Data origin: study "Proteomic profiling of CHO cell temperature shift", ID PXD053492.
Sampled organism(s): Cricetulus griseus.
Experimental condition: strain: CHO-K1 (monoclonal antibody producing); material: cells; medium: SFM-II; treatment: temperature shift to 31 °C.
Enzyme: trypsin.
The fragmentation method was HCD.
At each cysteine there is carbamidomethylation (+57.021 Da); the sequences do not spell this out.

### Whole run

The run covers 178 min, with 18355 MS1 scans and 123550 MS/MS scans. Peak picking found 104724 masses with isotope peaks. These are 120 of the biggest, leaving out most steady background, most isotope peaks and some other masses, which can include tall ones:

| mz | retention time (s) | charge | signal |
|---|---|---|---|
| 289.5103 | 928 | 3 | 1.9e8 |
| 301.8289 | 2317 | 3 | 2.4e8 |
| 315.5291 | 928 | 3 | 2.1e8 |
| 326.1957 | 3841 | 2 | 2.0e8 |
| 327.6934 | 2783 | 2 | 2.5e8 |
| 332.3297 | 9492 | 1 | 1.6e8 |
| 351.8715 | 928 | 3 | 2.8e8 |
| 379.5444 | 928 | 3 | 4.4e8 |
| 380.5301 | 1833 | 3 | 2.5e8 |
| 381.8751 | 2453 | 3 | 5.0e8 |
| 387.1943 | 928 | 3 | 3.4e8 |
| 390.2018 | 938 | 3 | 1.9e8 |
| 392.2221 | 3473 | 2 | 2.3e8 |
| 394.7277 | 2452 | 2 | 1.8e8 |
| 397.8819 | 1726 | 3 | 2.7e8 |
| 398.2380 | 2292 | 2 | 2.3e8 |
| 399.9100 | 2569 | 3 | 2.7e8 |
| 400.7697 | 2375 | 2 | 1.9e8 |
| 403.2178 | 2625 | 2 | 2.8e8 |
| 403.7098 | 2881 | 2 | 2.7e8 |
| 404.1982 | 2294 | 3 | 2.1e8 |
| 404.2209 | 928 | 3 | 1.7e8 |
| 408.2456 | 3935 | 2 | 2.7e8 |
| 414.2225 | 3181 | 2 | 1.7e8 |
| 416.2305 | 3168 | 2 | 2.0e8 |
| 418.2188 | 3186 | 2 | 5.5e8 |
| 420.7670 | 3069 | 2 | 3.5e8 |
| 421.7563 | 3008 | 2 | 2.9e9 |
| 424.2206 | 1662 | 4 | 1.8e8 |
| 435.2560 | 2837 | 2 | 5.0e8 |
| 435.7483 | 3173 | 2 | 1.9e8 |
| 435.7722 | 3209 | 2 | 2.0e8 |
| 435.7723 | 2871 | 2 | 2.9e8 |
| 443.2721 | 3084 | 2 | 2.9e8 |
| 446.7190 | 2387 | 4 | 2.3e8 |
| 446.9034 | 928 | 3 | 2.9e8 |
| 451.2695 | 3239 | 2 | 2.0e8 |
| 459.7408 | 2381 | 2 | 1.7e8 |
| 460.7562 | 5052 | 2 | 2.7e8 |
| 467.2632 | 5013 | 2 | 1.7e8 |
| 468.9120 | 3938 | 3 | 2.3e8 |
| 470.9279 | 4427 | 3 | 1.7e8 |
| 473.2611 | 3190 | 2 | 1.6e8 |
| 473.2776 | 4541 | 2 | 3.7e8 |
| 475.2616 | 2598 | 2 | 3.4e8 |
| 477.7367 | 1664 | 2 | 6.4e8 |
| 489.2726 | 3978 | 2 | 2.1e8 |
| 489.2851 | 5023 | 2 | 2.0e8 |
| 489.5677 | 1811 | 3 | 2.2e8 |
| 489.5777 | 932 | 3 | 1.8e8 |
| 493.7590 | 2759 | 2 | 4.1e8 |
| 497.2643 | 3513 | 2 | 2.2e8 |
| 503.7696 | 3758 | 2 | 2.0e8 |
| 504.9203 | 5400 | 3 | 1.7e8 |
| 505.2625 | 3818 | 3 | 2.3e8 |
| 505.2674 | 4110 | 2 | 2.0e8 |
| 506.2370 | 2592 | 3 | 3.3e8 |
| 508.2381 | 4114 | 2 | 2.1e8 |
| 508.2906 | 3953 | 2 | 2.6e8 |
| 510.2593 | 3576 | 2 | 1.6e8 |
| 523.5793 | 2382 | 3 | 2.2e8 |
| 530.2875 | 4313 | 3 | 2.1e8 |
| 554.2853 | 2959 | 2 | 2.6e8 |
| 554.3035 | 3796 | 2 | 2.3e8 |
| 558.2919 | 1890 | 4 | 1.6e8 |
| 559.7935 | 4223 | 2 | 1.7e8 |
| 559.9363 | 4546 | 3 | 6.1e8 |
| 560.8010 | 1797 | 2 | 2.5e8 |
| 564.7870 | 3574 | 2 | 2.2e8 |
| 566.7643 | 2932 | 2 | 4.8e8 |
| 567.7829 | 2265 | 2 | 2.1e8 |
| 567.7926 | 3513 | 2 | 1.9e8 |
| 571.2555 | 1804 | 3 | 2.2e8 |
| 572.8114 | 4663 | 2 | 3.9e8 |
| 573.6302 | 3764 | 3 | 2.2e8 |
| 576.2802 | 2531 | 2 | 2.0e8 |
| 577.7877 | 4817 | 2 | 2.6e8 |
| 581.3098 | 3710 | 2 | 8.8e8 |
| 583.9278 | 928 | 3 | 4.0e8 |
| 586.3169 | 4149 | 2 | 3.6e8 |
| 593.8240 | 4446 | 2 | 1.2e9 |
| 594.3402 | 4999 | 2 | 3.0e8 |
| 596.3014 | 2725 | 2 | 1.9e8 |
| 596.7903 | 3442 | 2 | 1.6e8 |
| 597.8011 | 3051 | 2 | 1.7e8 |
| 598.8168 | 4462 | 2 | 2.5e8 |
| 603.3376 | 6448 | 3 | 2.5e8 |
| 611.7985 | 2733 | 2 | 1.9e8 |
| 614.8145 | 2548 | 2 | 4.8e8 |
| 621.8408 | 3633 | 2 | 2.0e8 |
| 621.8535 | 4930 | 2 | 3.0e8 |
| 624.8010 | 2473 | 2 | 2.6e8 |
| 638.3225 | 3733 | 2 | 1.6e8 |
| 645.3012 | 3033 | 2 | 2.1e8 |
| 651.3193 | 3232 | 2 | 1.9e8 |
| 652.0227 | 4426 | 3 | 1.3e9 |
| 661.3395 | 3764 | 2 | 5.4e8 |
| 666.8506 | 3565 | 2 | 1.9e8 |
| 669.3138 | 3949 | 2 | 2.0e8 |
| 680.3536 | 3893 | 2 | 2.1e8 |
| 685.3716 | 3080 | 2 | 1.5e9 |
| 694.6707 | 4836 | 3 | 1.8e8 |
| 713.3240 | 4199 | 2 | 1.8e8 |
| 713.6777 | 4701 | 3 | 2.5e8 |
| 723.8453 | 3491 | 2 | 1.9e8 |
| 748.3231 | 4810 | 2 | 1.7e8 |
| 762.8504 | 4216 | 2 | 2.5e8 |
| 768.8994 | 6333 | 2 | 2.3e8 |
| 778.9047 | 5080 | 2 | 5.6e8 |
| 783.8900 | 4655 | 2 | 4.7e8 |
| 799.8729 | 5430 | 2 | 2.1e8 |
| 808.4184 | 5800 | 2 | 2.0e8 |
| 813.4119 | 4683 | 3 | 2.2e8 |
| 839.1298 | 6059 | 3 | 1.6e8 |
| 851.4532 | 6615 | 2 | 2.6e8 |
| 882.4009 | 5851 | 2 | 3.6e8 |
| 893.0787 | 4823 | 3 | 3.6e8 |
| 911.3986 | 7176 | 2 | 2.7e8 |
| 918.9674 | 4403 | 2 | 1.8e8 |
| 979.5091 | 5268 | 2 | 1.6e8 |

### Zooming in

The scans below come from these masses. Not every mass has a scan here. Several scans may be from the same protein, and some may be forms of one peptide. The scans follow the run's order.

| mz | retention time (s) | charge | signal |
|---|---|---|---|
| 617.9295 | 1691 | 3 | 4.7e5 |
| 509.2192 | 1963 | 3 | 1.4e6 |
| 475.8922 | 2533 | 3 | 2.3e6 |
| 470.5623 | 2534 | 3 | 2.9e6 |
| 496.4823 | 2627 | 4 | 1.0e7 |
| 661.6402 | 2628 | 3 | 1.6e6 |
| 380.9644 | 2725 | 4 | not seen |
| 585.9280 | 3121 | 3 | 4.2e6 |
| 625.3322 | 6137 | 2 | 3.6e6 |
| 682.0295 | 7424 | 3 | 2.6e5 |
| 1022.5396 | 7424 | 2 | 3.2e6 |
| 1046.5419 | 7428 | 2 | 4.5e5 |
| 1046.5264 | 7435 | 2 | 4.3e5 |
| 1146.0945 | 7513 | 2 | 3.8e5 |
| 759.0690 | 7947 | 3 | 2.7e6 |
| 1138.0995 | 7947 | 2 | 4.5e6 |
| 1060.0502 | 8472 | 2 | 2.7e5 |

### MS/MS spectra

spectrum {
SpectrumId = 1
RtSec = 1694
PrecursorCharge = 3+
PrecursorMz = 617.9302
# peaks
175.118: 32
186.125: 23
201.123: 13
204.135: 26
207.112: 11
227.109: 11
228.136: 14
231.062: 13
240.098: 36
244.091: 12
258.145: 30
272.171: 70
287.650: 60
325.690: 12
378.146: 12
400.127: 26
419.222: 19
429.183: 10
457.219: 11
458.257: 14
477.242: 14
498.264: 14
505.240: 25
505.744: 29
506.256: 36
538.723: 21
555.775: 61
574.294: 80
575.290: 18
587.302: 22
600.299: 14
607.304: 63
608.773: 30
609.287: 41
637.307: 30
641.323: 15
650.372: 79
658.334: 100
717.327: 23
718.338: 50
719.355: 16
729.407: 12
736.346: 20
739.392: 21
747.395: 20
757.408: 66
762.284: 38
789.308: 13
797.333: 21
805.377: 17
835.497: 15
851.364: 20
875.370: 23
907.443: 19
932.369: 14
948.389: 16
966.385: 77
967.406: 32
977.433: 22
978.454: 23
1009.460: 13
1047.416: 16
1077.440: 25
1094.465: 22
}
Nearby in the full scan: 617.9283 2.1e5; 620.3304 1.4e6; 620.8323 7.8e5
Peptide matches:
1. SREGDCGLGDSGSPGTSGR, fairly high
Ions assigned:
- 175.118: y1
- 227.109: b2-NH3
- 228.136: int. GLG
- 287.650: y6++
- 429.183: b8-H2O++
- 477.242: y5
- 574.294: y6
- 718.338: y8
- 762.284: b7
- 805.377: y9
- 875.370: b8
- 977.433: y11
- 1047.416: b10

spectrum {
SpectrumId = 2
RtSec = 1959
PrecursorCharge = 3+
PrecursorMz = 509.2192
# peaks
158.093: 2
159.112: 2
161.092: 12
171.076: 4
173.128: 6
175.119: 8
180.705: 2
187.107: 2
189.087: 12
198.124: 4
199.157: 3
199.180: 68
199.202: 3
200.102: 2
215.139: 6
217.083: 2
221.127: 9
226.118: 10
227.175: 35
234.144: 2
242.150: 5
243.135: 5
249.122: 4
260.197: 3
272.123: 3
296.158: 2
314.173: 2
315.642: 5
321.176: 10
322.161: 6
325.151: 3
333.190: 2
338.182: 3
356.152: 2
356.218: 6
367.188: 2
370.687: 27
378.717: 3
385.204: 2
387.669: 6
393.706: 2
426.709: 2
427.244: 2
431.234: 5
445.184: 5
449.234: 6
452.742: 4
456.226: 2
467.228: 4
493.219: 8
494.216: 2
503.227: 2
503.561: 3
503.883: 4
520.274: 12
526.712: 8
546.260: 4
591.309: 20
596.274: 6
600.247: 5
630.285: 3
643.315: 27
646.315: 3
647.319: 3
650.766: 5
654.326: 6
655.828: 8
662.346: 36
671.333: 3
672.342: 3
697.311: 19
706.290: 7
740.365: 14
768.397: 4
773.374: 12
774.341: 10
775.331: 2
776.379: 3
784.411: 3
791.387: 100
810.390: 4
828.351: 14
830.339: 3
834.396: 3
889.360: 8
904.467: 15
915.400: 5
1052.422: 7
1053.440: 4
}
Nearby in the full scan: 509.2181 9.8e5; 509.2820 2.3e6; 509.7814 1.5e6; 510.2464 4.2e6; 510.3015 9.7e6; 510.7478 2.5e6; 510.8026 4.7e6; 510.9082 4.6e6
Peptide matches:
1. PQTFYDGSHCSAR, fairly high
Ions assigned:
- 158.093: y1-NH3
- 175.119: y1
- 198.124: a2
- 226.118: b2
- 315.642: y5++
- 333.190: y3
- 387.669: y7++
- 445.184: y8++
- 456.226: b4-H2O
- 493.219: y4
- 503.227: parent-H2O+++
- 503.561: parent-H2O+++ isotope
- 526.712: y9++
- 600.247: y10++
- 630.285: y5
- 650.766: y11++
- 706.290: y12-NH3++
- 774.341: y7
- 889.360: y8
- 1052.422: y9

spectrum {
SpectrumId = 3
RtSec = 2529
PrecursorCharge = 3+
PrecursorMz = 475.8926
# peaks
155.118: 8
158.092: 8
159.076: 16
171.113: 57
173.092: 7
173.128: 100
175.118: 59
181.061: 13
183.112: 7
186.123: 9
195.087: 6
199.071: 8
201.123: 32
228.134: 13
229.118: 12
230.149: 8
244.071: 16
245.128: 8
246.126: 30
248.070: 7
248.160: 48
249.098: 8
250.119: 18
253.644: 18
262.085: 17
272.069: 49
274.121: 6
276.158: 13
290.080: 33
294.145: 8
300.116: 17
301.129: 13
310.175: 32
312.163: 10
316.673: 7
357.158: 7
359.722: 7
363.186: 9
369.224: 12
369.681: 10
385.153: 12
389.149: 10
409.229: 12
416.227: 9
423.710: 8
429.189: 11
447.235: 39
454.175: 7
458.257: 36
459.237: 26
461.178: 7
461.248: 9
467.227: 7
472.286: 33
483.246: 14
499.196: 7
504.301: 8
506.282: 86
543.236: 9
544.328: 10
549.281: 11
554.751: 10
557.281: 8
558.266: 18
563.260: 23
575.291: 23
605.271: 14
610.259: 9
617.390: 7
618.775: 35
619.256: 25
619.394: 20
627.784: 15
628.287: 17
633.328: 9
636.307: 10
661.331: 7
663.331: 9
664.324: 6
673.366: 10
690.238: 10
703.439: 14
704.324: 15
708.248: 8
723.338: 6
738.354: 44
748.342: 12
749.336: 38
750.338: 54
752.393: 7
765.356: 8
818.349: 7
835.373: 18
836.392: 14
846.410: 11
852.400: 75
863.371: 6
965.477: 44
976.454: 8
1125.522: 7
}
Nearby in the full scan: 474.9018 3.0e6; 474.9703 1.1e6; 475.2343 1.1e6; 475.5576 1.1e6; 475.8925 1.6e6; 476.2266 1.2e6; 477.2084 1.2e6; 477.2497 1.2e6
Peptide matches:
1. NM[+15.9949]AQCSVLPPRH, fairly high
Ions assigned:
- 244.071: b2-H2O
- 245.128: y4-NH3++
- 253.644: y4++
- 262.085: b2
- 359.722: y6++
- 409.229: y3
- 461.178: b4
- 483.246: y8++
- 506.282: y4
- 690.238: b6-H2O
- 708.248: b6

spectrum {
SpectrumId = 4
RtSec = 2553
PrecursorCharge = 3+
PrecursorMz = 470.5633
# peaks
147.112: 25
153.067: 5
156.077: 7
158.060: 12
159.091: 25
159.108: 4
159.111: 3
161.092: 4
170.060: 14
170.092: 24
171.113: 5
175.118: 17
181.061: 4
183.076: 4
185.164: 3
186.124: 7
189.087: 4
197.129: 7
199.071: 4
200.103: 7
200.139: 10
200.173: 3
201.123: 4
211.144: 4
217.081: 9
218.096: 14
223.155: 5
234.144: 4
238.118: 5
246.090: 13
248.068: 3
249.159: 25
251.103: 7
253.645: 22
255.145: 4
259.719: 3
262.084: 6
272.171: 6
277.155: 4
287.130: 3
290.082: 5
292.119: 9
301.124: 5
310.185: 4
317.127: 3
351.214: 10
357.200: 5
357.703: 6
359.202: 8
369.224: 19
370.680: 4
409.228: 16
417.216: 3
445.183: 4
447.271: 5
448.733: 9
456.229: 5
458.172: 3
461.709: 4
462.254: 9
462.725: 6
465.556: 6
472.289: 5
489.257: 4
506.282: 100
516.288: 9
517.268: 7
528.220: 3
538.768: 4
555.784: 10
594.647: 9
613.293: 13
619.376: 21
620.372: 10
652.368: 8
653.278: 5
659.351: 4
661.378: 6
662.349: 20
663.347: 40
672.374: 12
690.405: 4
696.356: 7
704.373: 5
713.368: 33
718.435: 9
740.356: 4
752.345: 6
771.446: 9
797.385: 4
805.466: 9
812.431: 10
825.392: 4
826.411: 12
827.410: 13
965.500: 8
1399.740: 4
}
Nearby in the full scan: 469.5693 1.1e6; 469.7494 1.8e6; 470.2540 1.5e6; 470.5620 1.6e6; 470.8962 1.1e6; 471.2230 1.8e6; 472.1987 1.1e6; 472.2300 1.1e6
Compared with scan 3, the neutral mass is about 15.99 Da lighter. Shared peaks include that scan's y3, y4 and y4++. Moved by the same mass: that scan's b2 to 246.090, b4 to 445.183.
Peptide matches:
1. NMAQCSVLPPRH, high
Ions assigned:
- 156.077: y1
- 218.096: a2
- 246.090: b2
- 253.645: y4++
- 310.185: y5++
- 317.127: b3
- 351.214: int. PPR
- 409.228: y3
- 445.183: b4
- 489.257: y4-NH3
- 506.282: y4
- 538.768: y9-NH3++
- 718.435: y6
- 805.466: y7
- 965.500: y8

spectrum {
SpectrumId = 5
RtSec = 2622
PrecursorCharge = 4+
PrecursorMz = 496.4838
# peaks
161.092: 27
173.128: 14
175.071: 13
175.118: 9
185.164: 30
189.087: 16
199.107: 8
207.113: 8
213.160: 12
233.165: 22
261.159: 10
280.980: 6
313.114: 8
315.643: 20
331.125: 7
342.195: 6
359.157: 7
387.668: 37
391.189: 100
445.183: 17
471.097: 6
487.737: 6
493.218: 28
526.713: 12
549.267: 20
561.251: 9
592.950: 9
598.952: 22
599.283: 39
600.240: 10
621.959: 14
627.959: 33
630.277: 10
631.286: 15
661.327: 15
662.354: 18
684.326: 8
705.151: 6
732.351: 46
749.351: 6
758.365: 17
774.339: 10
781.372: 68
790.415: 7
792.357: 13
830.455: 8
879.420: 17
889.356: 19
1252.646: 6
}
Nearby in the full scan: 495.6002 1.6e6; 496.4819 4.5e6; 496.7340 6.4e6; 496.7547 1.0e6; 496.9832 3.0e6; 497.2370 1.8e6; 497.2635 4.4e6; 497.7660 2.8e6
Against scan 2, this peptide measures about 457.27 Da heavier. The peaks in common include that scan's y4, y5, y5++, y7++, y8, y8++, y9++ and y10++.
Peptide matches:
1. TSLRPQTFYDGSHCSAR, high
Ions assigned:
- 161.092: a2
- 175.118: y1
- 189.087: b2
- 315.643: y5++
- 342.195: b6++
- 359.157: y6++
- 387.668: y7++
- 445.183: y8++
- 493.218: y4
- 526.713: y9++
- 561.251: y14+++
- 598.952: y15+++
- 599.283: y15+++ isotope
- 600.240: y10++
- 627.959: y16+++
- 630.277: y5
- 889.356: y8

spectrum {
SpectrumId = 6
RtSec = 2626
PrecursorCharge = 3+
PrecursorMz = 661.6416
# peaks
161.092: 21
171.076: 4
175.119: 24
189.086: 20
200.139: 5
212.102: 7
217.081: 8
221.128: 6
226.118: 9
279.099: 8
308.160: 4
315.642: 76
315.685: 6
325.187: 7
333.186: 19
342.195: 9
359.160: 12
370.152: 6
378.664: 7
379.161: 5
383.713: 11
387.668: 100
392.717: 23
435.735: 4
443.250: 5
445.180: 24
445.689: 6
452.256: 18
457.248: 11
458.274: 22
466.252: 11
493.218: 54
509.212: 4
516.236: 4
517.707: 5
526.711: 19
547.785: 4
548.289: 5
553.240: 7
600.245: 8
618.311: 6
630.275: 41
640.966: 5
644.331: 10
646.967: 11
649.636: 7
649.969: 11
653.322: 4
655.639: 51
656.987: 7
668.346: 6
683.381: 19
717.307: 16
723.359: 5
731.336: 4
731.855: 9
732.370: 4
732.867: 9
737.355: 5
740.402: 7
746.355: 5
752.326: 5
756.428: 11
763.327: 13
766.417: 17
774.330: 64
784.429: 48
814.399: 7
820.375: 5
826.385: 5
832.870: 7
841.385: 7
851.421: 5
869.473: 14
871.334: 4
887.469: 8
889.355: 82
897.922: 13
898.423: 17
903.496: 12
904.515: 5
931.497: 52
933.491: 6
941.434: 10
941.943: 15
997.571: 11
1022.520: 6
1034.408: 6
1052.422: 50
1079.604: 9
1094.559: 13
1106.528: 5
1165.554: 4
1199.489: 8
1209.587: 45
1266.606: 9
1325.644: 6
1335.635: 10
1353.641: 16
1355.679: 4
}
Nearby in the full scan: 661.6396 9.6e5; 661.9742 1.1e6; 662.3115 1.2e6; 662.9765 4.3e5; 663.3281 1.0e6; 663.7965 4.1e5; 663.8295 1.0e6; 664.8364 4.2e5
Same neutral mass as scan 5, at another charge and at about the same time. Recurring here: scan 5's y5, y5++, y6++, y7++, y8, y8++, y9++ and y10++.
Peptide matches:
1. TSLRPQTFYDGSHCSAR, high
Ions assigned:
- 161.092: a2
- 171.076: b2-H2O
- 175.119: y1
- 189.086: b2
- 221.128: b4-NH3++
- 226.118: int. PQ
- 279.099: int. YD
- 315.642: y5++
- 333.186: y3
- 342.195: b6++
- 359.160: y6++
- 378.664: y7-H2O++
- 383.713: b7-H2O++
- 387.668: y7++
- 392.717: b7++
- 445.180: y8++
- 457.248: b8-H2O++
- 458.274: b4
- 466.252: b8++
- 493.218: y4
- 517.707: y9-H2O++
- 526.711: y9++
- 547.785: b9++
- 548.289: b9++ isotope
- 600.245: y10++
- 630.275: y5
- 655.639: parent-H2O+++
- 683.381: b6
- 717.307: y6
- 752.326: int. PQTFYD
- 763.327: y13++
- 766.417: b7-H2O
- 774.330: y7
- 784.429: b7
- 832.870: y14-NH3++
- 889.355: y8
- 897.922: y15++
- 898.423: y15++ isotope
- 931.497: b8
- 941.434: y16++
- 941.943: y16++ isotope
- 1034.408: y9-H2O
- 1052.422: y9
- 1094.559: b9
- 1199.489: y10
- 1209.587: b10
- 1266.606: b11
- 1325.644: a12
- 1335.635: b12-H2O
- 1353.641: b12

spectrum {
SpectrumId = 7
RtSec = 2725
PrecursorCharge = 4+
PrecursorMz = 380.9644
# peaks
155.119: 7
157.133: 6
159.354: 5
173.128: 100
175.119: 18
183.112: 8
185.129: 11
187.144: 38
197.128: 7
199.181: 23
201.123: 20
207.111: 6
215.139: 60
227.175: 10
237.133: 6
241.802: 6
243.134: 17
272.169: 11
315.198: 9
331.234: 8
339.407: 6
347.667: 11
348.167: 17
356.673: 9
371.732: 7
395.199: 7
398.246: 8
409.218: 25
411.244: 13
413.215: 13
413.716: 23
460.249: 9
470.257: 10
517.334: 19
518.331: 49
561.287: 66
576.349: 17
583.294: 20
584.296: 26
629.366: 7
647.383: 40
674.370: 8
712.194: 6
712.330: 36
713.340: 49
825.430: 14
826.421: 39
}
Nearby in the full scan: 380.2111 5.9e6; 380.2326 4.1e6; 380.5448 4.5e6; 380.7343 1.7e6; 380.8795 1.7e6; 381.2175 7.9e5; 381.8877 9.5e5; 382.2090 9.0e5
Peptide matches:
1. ELLLNLIEYLCK, fairly high
Ions assigned:
- 215.139: a2
- 243.134: b2
- 347.667: y5-H2O++
- 356.673: y5++
- 413.215: y6++
- 583.294: y4
- 712.330: y5
- 825.430: y6

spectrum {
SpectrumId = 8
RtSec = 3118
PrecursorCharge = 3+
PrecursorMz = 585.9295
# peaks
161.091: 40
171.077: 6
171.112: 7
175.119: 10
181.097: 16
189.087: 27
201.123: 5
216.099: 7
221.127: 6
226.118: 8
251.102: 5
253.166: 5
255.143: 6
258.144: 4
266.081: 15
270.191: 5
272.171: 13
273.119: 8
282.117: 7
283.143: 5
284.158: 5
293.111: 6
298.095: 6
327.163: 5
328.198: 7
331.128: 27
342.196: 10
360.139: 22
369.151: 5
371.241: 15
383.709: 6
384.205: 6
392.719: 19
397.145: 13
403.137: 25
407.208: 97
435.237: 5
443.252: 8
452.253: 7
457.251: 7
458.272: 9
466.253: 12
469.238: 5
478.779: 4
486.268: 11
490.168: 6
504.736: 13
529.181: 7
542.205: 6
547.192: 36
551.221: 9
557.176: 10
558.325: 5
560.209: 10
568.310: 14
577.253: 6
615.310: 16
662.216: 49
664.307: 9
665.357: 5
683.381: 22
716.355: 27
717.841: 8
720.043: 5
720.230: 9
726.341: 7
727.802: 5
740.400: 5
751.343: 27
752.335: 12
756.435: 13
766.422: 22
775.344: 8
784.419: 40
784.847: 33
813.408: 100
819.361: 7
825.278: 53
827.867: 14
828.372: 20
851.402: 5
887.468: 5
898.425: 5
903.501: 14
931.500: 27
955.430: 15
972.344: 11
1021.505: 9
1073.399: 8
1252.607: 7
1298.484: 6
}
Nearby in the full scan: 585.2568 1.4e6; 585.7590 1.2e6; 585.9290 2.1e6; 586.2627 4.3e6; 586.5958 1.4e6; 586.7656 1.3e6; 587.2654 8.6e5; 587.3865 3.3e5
Against scan 6, the neutral mass is about 227.14 Da lighter. The peaks in common include scan 6's b2, b4, b6, b6++, b7, b7++, b8 and b8++. Shifted by that mass: that scan's y4 to 266.081 (y2 here), y5 to 403.137 (y3 here), y6 to 490.168 (y4 here), y7 to 547.192 (y5 here), y8 to 662.216 (y6 here).
Peptide matches:
1. TSLRPQTFYDGSHCS, high
Ions assigned:
- 161.091: a2
- 171.077: b2-H2O
- 189.087: b2
- 221.127: b4-NH3++
- 266.081: y2
- 282.117: int. GSH
- 284.158: b3-H2O
- 327.163: int. PQT
- 342.196: b6++
- 383.709: b7-H2O++
- 384.205: b7-NH3++
- 392.719: b7++
- 397.145: int. DGSH
- 403.137: y3
- 457.251: b8-H2O++
- 458.272: b4
- 466.253: b8++
- 490.168: y4
- 529.181: y5-H2O
- 547.192: y5
- 662.216: y6
- 683.381: b6
- 727.802: y12++
- 756.435: a7
- 766.422: b7-H2O
- 775.344: y13-H2O++
- 784.419: b7
- 819.361: y14-NH3++
- 825.278: y7
- 827.867: y14++
- 828.372: y14++ isotope
- 903.501: a8
- 931.500: b8
- 972.344: y8
- 1073.399: y9

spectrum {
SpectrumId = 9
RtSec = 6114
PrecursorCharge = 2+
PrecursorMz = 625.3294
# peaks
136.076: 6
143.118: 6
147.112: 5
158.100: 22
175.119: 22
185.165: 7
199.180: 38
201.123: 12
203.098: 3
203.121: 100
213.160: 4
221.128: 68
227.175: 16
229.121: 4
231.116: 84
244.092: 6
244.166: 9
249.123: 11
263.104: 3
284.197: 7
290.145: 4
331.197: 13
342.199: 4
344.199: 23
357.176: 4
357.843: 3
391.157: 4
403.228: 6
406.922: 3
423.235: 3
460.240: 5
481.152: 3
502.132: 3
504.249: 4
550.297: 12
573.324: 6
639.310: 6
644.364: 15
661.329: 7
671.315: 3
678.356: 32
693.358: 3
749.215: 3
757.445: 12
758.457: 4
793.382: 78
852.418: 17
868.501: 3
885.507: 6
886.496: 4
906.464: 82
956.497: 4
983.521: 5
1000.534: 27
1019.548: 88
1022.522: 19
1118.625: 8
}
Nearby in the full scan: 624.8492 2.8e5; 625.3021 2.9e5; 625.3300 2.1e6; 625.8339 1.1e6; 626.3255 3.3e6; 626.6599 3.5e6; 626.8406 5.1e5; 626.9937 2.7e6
Peptide matches:
1. MVIIDQFIDR, high
Ions assigned:
- 175.119: y1
- 185.165: int. VI-CO
- 199.180: int. II-CO
- 203.121: a2
- 213.160: int. VI
- 227.175: int. II
- 231.116: b2
- 244.092: int. DQ
- 290.145: y2
- 342.199: int. IID
- 344.199: b3
- 357.176: int. IDQ
- 403.228: y3
- 550.297: y4
- 661.329: y5-NH3
- 678.356: y5
- 793.382: y6
- 906.464: y7
- 1019.548: y8
- 1118.625: y9

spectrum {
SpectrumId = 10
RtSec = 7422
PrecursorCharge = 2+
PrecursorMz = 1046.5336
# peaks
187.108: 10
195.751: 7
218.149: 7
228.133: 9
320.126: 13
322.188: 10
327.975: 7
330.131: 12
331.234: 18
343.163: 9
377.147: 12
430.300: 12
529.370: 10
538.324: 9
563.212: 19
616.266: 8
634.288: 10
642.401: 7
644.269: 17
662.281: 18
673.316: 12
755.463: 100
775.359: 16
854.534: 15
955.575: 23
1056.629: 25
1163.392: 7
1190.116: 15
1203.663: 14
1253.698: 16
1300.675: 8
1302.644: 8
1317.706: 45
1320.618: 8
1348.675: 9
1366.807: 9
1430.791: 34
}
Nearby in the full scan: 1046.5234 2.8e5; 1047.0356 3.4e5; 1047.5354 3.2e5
Peptide matches:
1. TW[+31.9898]GADVINM[+15.9949]TTVPEVVLAK, fairly high
Ions assigned:
- 218.149: y2
- 228.133: int. IN
- 320.126: b2
- 331.234: y3
- 343.163: int. GADV
- 377.147: b3
- 430.300: y4
- 529.370: y5
- 538.324: int. PEVVL
- 563.212: b5
- 644.269: b6-H2O
- 662.281: b6
- 755.463: y7
- 775.359: b7
- 854.534: y8
- 955.575: y9
- 1056.629: y10
- 1203.663: y11
- 1300.675: y12-NH3
- 1317.706: y12
- 1430.791: y13

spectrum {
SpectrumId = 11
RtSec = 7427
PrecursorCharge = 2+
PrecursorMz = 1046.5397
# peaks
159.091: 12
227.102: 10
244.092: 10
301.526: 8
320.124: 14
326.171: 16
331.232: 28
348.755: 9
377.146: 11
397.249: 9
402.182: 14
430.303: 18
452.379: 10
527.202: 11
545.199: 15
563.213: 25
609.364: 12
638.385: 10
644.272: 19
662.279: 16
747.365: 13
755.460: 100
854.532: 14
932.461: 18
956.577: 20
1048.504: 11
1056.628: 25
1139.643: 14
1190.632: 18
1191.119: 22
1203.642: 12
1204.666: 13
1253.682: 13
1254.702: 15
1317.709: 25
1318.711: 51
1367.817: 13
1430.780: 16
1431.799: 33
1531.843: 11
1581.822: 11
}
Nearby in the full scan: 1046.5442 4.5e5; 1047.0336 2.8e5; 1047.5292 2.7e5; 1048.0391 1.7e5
The same precursor as scan 10 and at about the same time. The peaks in common include scan 10's b6, y3, y4, y7, y8, y10, y12 and y13.
Peptide matches:
1. TW[+31.9898]GADVINM[+15.9949]TTVPEVVLAK, fairly high
Ions assigned:
- 159.091: imm(W)
- 227.102: int. PE
- 244.092: int. GAD
- 320.124: b2
- 326.171: int. VPE
- 331.232: y3
- 377.146: b3
- 430.303: y4
- 545.199: b5-H2O
- 563.213: b5
- 609.364: int. PEVVLA
- 644.272: b6-H2O
- 662.279: b6
- 755.460: y7
- 854.532: y8
- 1056.628: y10
- 1317.709: y12
- 1430.780: y13

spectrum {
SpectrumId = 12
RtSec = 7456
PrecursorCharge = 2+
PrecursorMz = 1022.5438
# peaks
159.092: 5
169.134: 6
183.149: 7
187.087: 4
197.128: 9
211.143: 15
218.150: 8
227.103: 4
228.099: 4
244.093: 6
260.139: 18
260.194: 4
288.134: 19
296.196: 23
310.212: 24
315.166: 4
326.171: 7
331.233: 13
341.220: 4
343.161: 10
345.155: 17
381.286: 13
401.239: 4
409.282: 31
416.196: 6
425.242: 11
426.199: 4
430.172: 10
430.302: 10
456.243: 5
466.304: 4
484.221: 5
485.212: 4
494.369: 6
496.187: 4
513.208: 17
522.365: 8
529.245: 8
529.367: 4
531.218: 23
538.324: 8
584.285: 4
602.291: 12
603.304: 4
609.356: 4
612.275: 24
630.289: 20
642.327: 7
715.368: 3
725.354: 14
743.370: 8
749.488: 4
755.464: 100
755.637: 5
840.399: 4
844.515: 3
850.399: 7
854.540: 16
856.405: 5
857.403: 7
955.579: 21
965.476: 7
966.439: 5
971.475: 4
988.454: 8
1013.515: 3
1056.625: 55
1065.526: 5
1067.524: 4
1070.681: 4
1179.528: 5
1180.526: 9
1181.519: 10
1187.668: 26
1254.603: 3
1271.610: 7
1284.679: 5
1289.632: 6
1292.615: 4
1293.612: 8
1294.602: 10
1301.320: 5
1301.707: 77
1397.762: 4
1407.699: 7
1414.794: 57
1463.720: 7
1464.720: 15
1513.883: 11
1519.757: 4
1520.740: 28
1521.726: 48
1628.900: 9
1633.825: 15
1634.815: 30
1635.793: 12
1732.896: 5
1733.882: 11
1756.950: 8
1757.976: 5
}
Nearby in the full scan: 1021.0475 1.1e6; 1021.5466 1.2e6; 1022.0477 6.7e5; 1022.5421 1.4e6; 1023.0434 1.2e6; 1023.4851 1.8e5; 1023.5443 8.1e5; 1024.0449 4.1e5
Compared with scan 10, the neutral mass is about 47.98 Da lighter. Recurring here: that scan's y2, y3, y4, y5, y7, y8, y9 and y10.
Peptide matches:
1. TWGADVINMTTVPEVVLAK, high
Ions assigned:
- 159.092: imm(W)
- 169.134: int. VP-CO
- 197.128: int. VP
- 218.150: y2
- 227.103: int. PE
- 244.093: int. GAD
- 260.139: a2
- 288.134: b2
- 326.171: int. VPE
- 331.233: y3
- 343.161: int. GADV
- 345.155: b3
- 416.196: b4
- 425.242: int. VPEV
- 430.172: int. WGAD
- 430.302: y4
- 513.208: b5-H2O
- 529.367: y5
- 531.218: b5
- 538.324: int. PEVVL
- 602.291: a6
- 609.356: int. PEVVLA
- 612.275: b6-H2O
- 630.289: b6
- 725.354: b7-H2O
- 743.370: b7
- 755.464: y7
- 854.540: y8
- 857.403: b8
- 955.579: y9
- 988.454: b9
- 1056.625: y10
- 1187.668: y11
- 1271.610: b12-H2O
- 1284.679: y12-NH3
- 1289.632: b12
- 1301.707: y12
- 1397.762: y13-NH3
- 1414.794: y13
- 1628.900: y15
- 1756.950: y17
Likely also present: LPVVIGGLLDVDCSEDVIK (2+), giving b2 211.143, y2 260.194, b3 310.212, b4 409.282, b5 522.365, b8 749.488, y7 850.399

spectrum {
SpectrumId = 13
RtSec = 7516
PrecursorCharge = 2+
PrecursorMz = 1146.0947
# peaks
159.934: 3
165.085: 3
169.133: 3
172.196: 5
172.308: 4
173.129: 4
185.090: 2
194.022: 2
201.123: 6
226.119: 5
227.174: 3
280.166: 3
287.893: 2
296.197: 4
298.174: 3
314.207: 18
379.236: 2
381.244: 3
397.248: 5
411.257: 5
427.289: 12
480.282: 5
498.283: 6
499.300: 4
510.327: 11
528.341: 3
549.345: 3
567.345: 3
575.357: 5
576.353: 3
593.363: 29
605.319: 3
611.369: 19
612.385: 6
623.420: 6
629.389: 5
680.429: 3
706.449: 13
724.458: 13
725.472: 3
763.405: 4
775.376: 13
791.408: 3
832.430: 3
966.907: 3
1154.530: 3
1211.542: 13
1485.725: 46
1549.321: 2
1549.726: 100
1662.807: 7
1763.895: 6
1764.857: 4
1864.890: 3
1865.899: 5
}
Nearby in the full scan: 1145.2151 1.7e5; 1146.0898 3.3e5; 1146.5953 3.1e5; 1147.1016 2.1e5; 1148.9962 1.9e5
Peptide matches:
1. SLLLTTIPQIGSM[+15.9949]EWSETLR, high
Ions assigned:
- 173.129: a2
- 201.123: b2
- 226.119: int. PQ
- 227.174: int. LL
- 296.197: b3-H2O
- 314.207: b3
- 427.289: b4
- 510.327: b5-H2O
- 528.341: b5
- 605.319: y5
- 611.369: b6-H2O
- 629.389: b6
- 724.458: b7-H2O
- 775.376: y13++
- 791.408: y6
- 1154.530: y9
- 1211.542: y10
- 1485.725: y13-CH4SO
- 1549.726: y13
- 1662.807: y14
- 1763.895: y15
- 1864.890: y16
- 1865.899: y16 isotope

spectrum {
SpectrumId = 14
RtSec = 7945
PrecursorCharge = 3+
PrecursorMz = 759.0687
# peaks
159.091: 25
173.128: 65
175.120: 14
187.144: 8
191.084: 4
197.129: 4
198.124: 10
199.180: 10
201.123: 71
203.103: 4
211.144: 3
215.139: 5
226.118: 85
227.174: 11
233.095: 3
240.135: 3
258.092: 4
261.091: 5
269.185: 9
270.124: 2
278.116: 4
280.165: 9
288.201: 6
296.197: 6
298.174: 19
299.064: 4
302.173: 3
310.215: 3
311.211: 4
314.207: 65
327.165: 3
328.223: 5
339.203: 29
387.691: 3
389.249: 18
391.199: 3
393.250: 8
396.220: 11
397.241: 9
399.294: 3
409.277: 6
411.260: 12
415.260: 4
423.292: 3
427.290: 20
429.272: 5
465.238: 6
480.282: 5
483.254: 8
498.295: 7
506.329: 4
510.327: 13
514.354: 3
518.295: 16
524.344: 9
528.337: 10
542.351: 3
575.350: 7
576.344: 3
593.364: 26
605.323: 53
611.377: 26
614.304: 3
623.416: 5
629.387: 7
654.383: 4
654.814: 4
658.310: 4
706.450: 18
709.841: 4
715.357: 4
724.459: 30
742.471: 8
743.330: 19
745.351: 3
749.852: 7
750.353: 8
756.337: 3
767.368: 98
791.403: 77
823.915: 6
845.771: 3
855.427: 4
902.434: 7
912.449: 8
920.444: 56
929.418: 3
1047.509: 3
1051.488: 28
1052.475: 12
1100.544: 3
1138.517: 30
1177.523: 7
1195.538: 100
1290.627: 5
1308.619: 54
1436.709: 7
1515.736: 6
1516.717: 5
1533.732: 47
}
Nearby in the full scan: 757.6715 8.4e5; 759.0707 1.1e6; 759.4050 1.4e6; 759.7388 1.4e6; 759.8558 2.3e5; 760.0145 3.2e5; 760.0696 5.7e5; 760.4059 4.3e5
Relative to scan 13, this peptide measures about 15.99 Da lighter. The peaks in common include scan 13's b2, b3, b4, b5, b6, y5 and y6. Moved by the same mass, divided by the ion's charge: scan 13's y9 to 1138.517, y10 to 1195.538, y13 to 1533.732, y13++ to 767.368.
Peptide matches:
1. SLLLTTIPQIGSMEWSETLR, high
Ions assigned:
- 159.091: imm(W)
- 173.128: a2
- 175.120: y1
- 187.144: int. LT-CO
- 197.129: int. LT-H2O
- 198.124: int. PQ-CO
- 199.180: int. LL-CO
- 201.123: b2
- 203.103: int. TT
- 211.144: int. IP
- 215.139: int. LT
- 226.118: int. PQ
- 227.174: int. LL
- 233.095: int. ME-CO
- 261.091: int. ME
- 288.201: y2
- 296.197: b3-H2O
- 314.207: b3
- 328.223: int. LLT
- 339.203: int. IPQ
- 387.691: y6-NH3++
- 389.249: y3
- 399.294: a4
- 409.277: b4-H2O
- 427.290: b4
- 429.272: int. LLTT
- 483.254: int. PQIGS
- 510.327: b5-H2O
- 518.295: y4
- 528.337: b5
- 605.323: y5
- 611.377: b6-H2O
- 629.387: b6
- 654.814: y11++
- 709.841: y12-H2O++
- 724.459: b7-H2O
- 742.471: b7
- 767.368: y13++
- 791.403: y6
- 823.915: y14++
- 902.434: y7-H2O
- 920.444: y7
- 1051.488: y8
- 1138.517: y9
- 1177.523: y10-H2O
- 1195.538: y10
- 1308.619: y11
- 1516.717: y13-NH3
- 1533.732: y13

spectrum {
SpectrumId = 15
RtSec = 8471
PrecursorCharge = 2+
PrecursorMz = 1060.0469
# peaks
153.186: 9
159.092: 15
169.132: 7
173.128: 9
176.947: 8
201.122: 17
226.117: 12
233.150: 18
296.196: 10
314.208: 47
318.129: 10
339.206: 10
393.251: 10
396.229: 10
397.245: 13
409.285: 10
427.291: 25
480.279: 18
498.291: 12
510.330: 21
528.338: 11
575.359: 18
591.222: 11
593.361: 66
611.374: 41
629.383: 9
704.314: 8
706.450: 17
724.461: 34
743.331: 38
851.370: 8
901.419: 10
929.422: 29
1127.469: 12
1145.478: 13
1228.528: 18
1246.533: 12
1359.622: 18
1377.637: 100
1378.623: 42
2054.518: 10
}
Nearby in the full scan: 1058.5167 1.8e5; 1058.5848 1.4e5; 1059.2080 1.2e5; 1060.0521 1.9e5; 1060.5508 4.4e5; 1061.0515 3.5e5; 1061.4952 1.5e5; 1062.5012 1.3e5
Compared with scan 14, the neutral mass is about 156.11 Da lighter. Shared peaks include that scan's b2, b3, b4, b5 and b6. Moved by the same mass: that scan's y3 to 233.150 (y2 here), y13 to 1377.637 (y12 here).
Peptide matches:
1. SLLLTTIPQIGSMEWSETL, fairly high
Ions assigned:
- 159.092: imm(W)
- 173.128: a2
- 201.122: b2
- 226.117: int. PQ
- 233.150: y2
- 296.196: b3-H2O
- 314.208: b3
- 318.129: int. SET
- 409.285: b4-H2O
- 427.291: b4
- 510.330: b5-H2O
- 528.338: b5
- 611.374: b6-H2O
- 629.383: b6
- 724.461: b7-H2O
- 1359.622: y12-H2O
- 1377.637: y12

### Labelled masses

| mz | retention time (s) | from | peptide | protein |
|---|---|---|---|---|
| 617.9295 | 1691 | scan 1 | SREGDCGLGDSGSPGTSGR | Carboxypeptidase D (A0A8C2QK35) |
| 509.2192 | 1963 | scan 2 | PQTFYDGSHCSAR | Mtap |
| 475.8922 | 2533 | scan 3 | NM[+15.9949]AQCSVLPPRH | Mtap |
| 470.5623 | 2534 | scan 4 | NMAQCSVLPPRH | Mtap |
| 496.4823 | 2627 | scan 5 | TSLRPQTFYDGSHCSAR | Mtap |
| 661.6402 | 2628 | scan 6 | TSLRPQTFYDGSHCSAR | Mtap |
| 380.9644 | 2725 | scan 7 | ELLLNLIEYLCK | Carboxypeptidase D (A0A8C2QK35) |
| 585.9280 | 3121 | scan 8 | TSLRPQTFYDGSHCS | Mtap |
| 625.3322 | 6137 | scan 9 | MVIIDQFIDR | Mtap |
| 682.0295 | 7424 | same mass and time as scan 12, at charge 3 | TWGADVINMTTVPEVVLAK | Mtap |
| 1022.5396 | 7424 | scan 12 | TWGADVINMTTVPEVVLAK | Mtap |
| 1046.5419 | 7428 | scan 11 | TW[+31.9898]GADVINM[+15.9949]TTVPEVVLAK | Mtap |
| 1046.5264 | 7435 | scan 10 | TW[+31.9898]GADVINM[+15.9949]TTVPEVVLAK | Mtap |
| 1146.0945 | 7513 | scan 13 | SLLLTTIPQIGSM[+15.9949]EWSETLR | Mtap |
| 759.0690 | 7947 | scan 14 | SLLLTTIPQIGSMEWSETLR | Mtap |
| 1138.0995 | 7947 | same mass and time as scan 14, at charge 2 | SLLLTTIPQIGSMEWSETLR | Mtap |
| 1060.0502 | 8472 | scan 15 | SLLLTTIPQIGSMEWSETL | Mtap |

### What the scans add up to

- Scans 1 and 7: 2 peptides of Carboxypeptidase D (A0A8C2QK35). These scans cover residues 189-207 and 571-582 of its 1378 residues.
- Scans 2, 3, 4, 5, 6, 8, 9, 10, 11, 12, 13, 14 and 15: 8 peptides of S-methyl-5'-thioadenosine phosphorylase (Mtap, A0A8C2MQT0). These scans cover residues 107-133, 188-206, 249-268 and 272-283 of its 283 residues.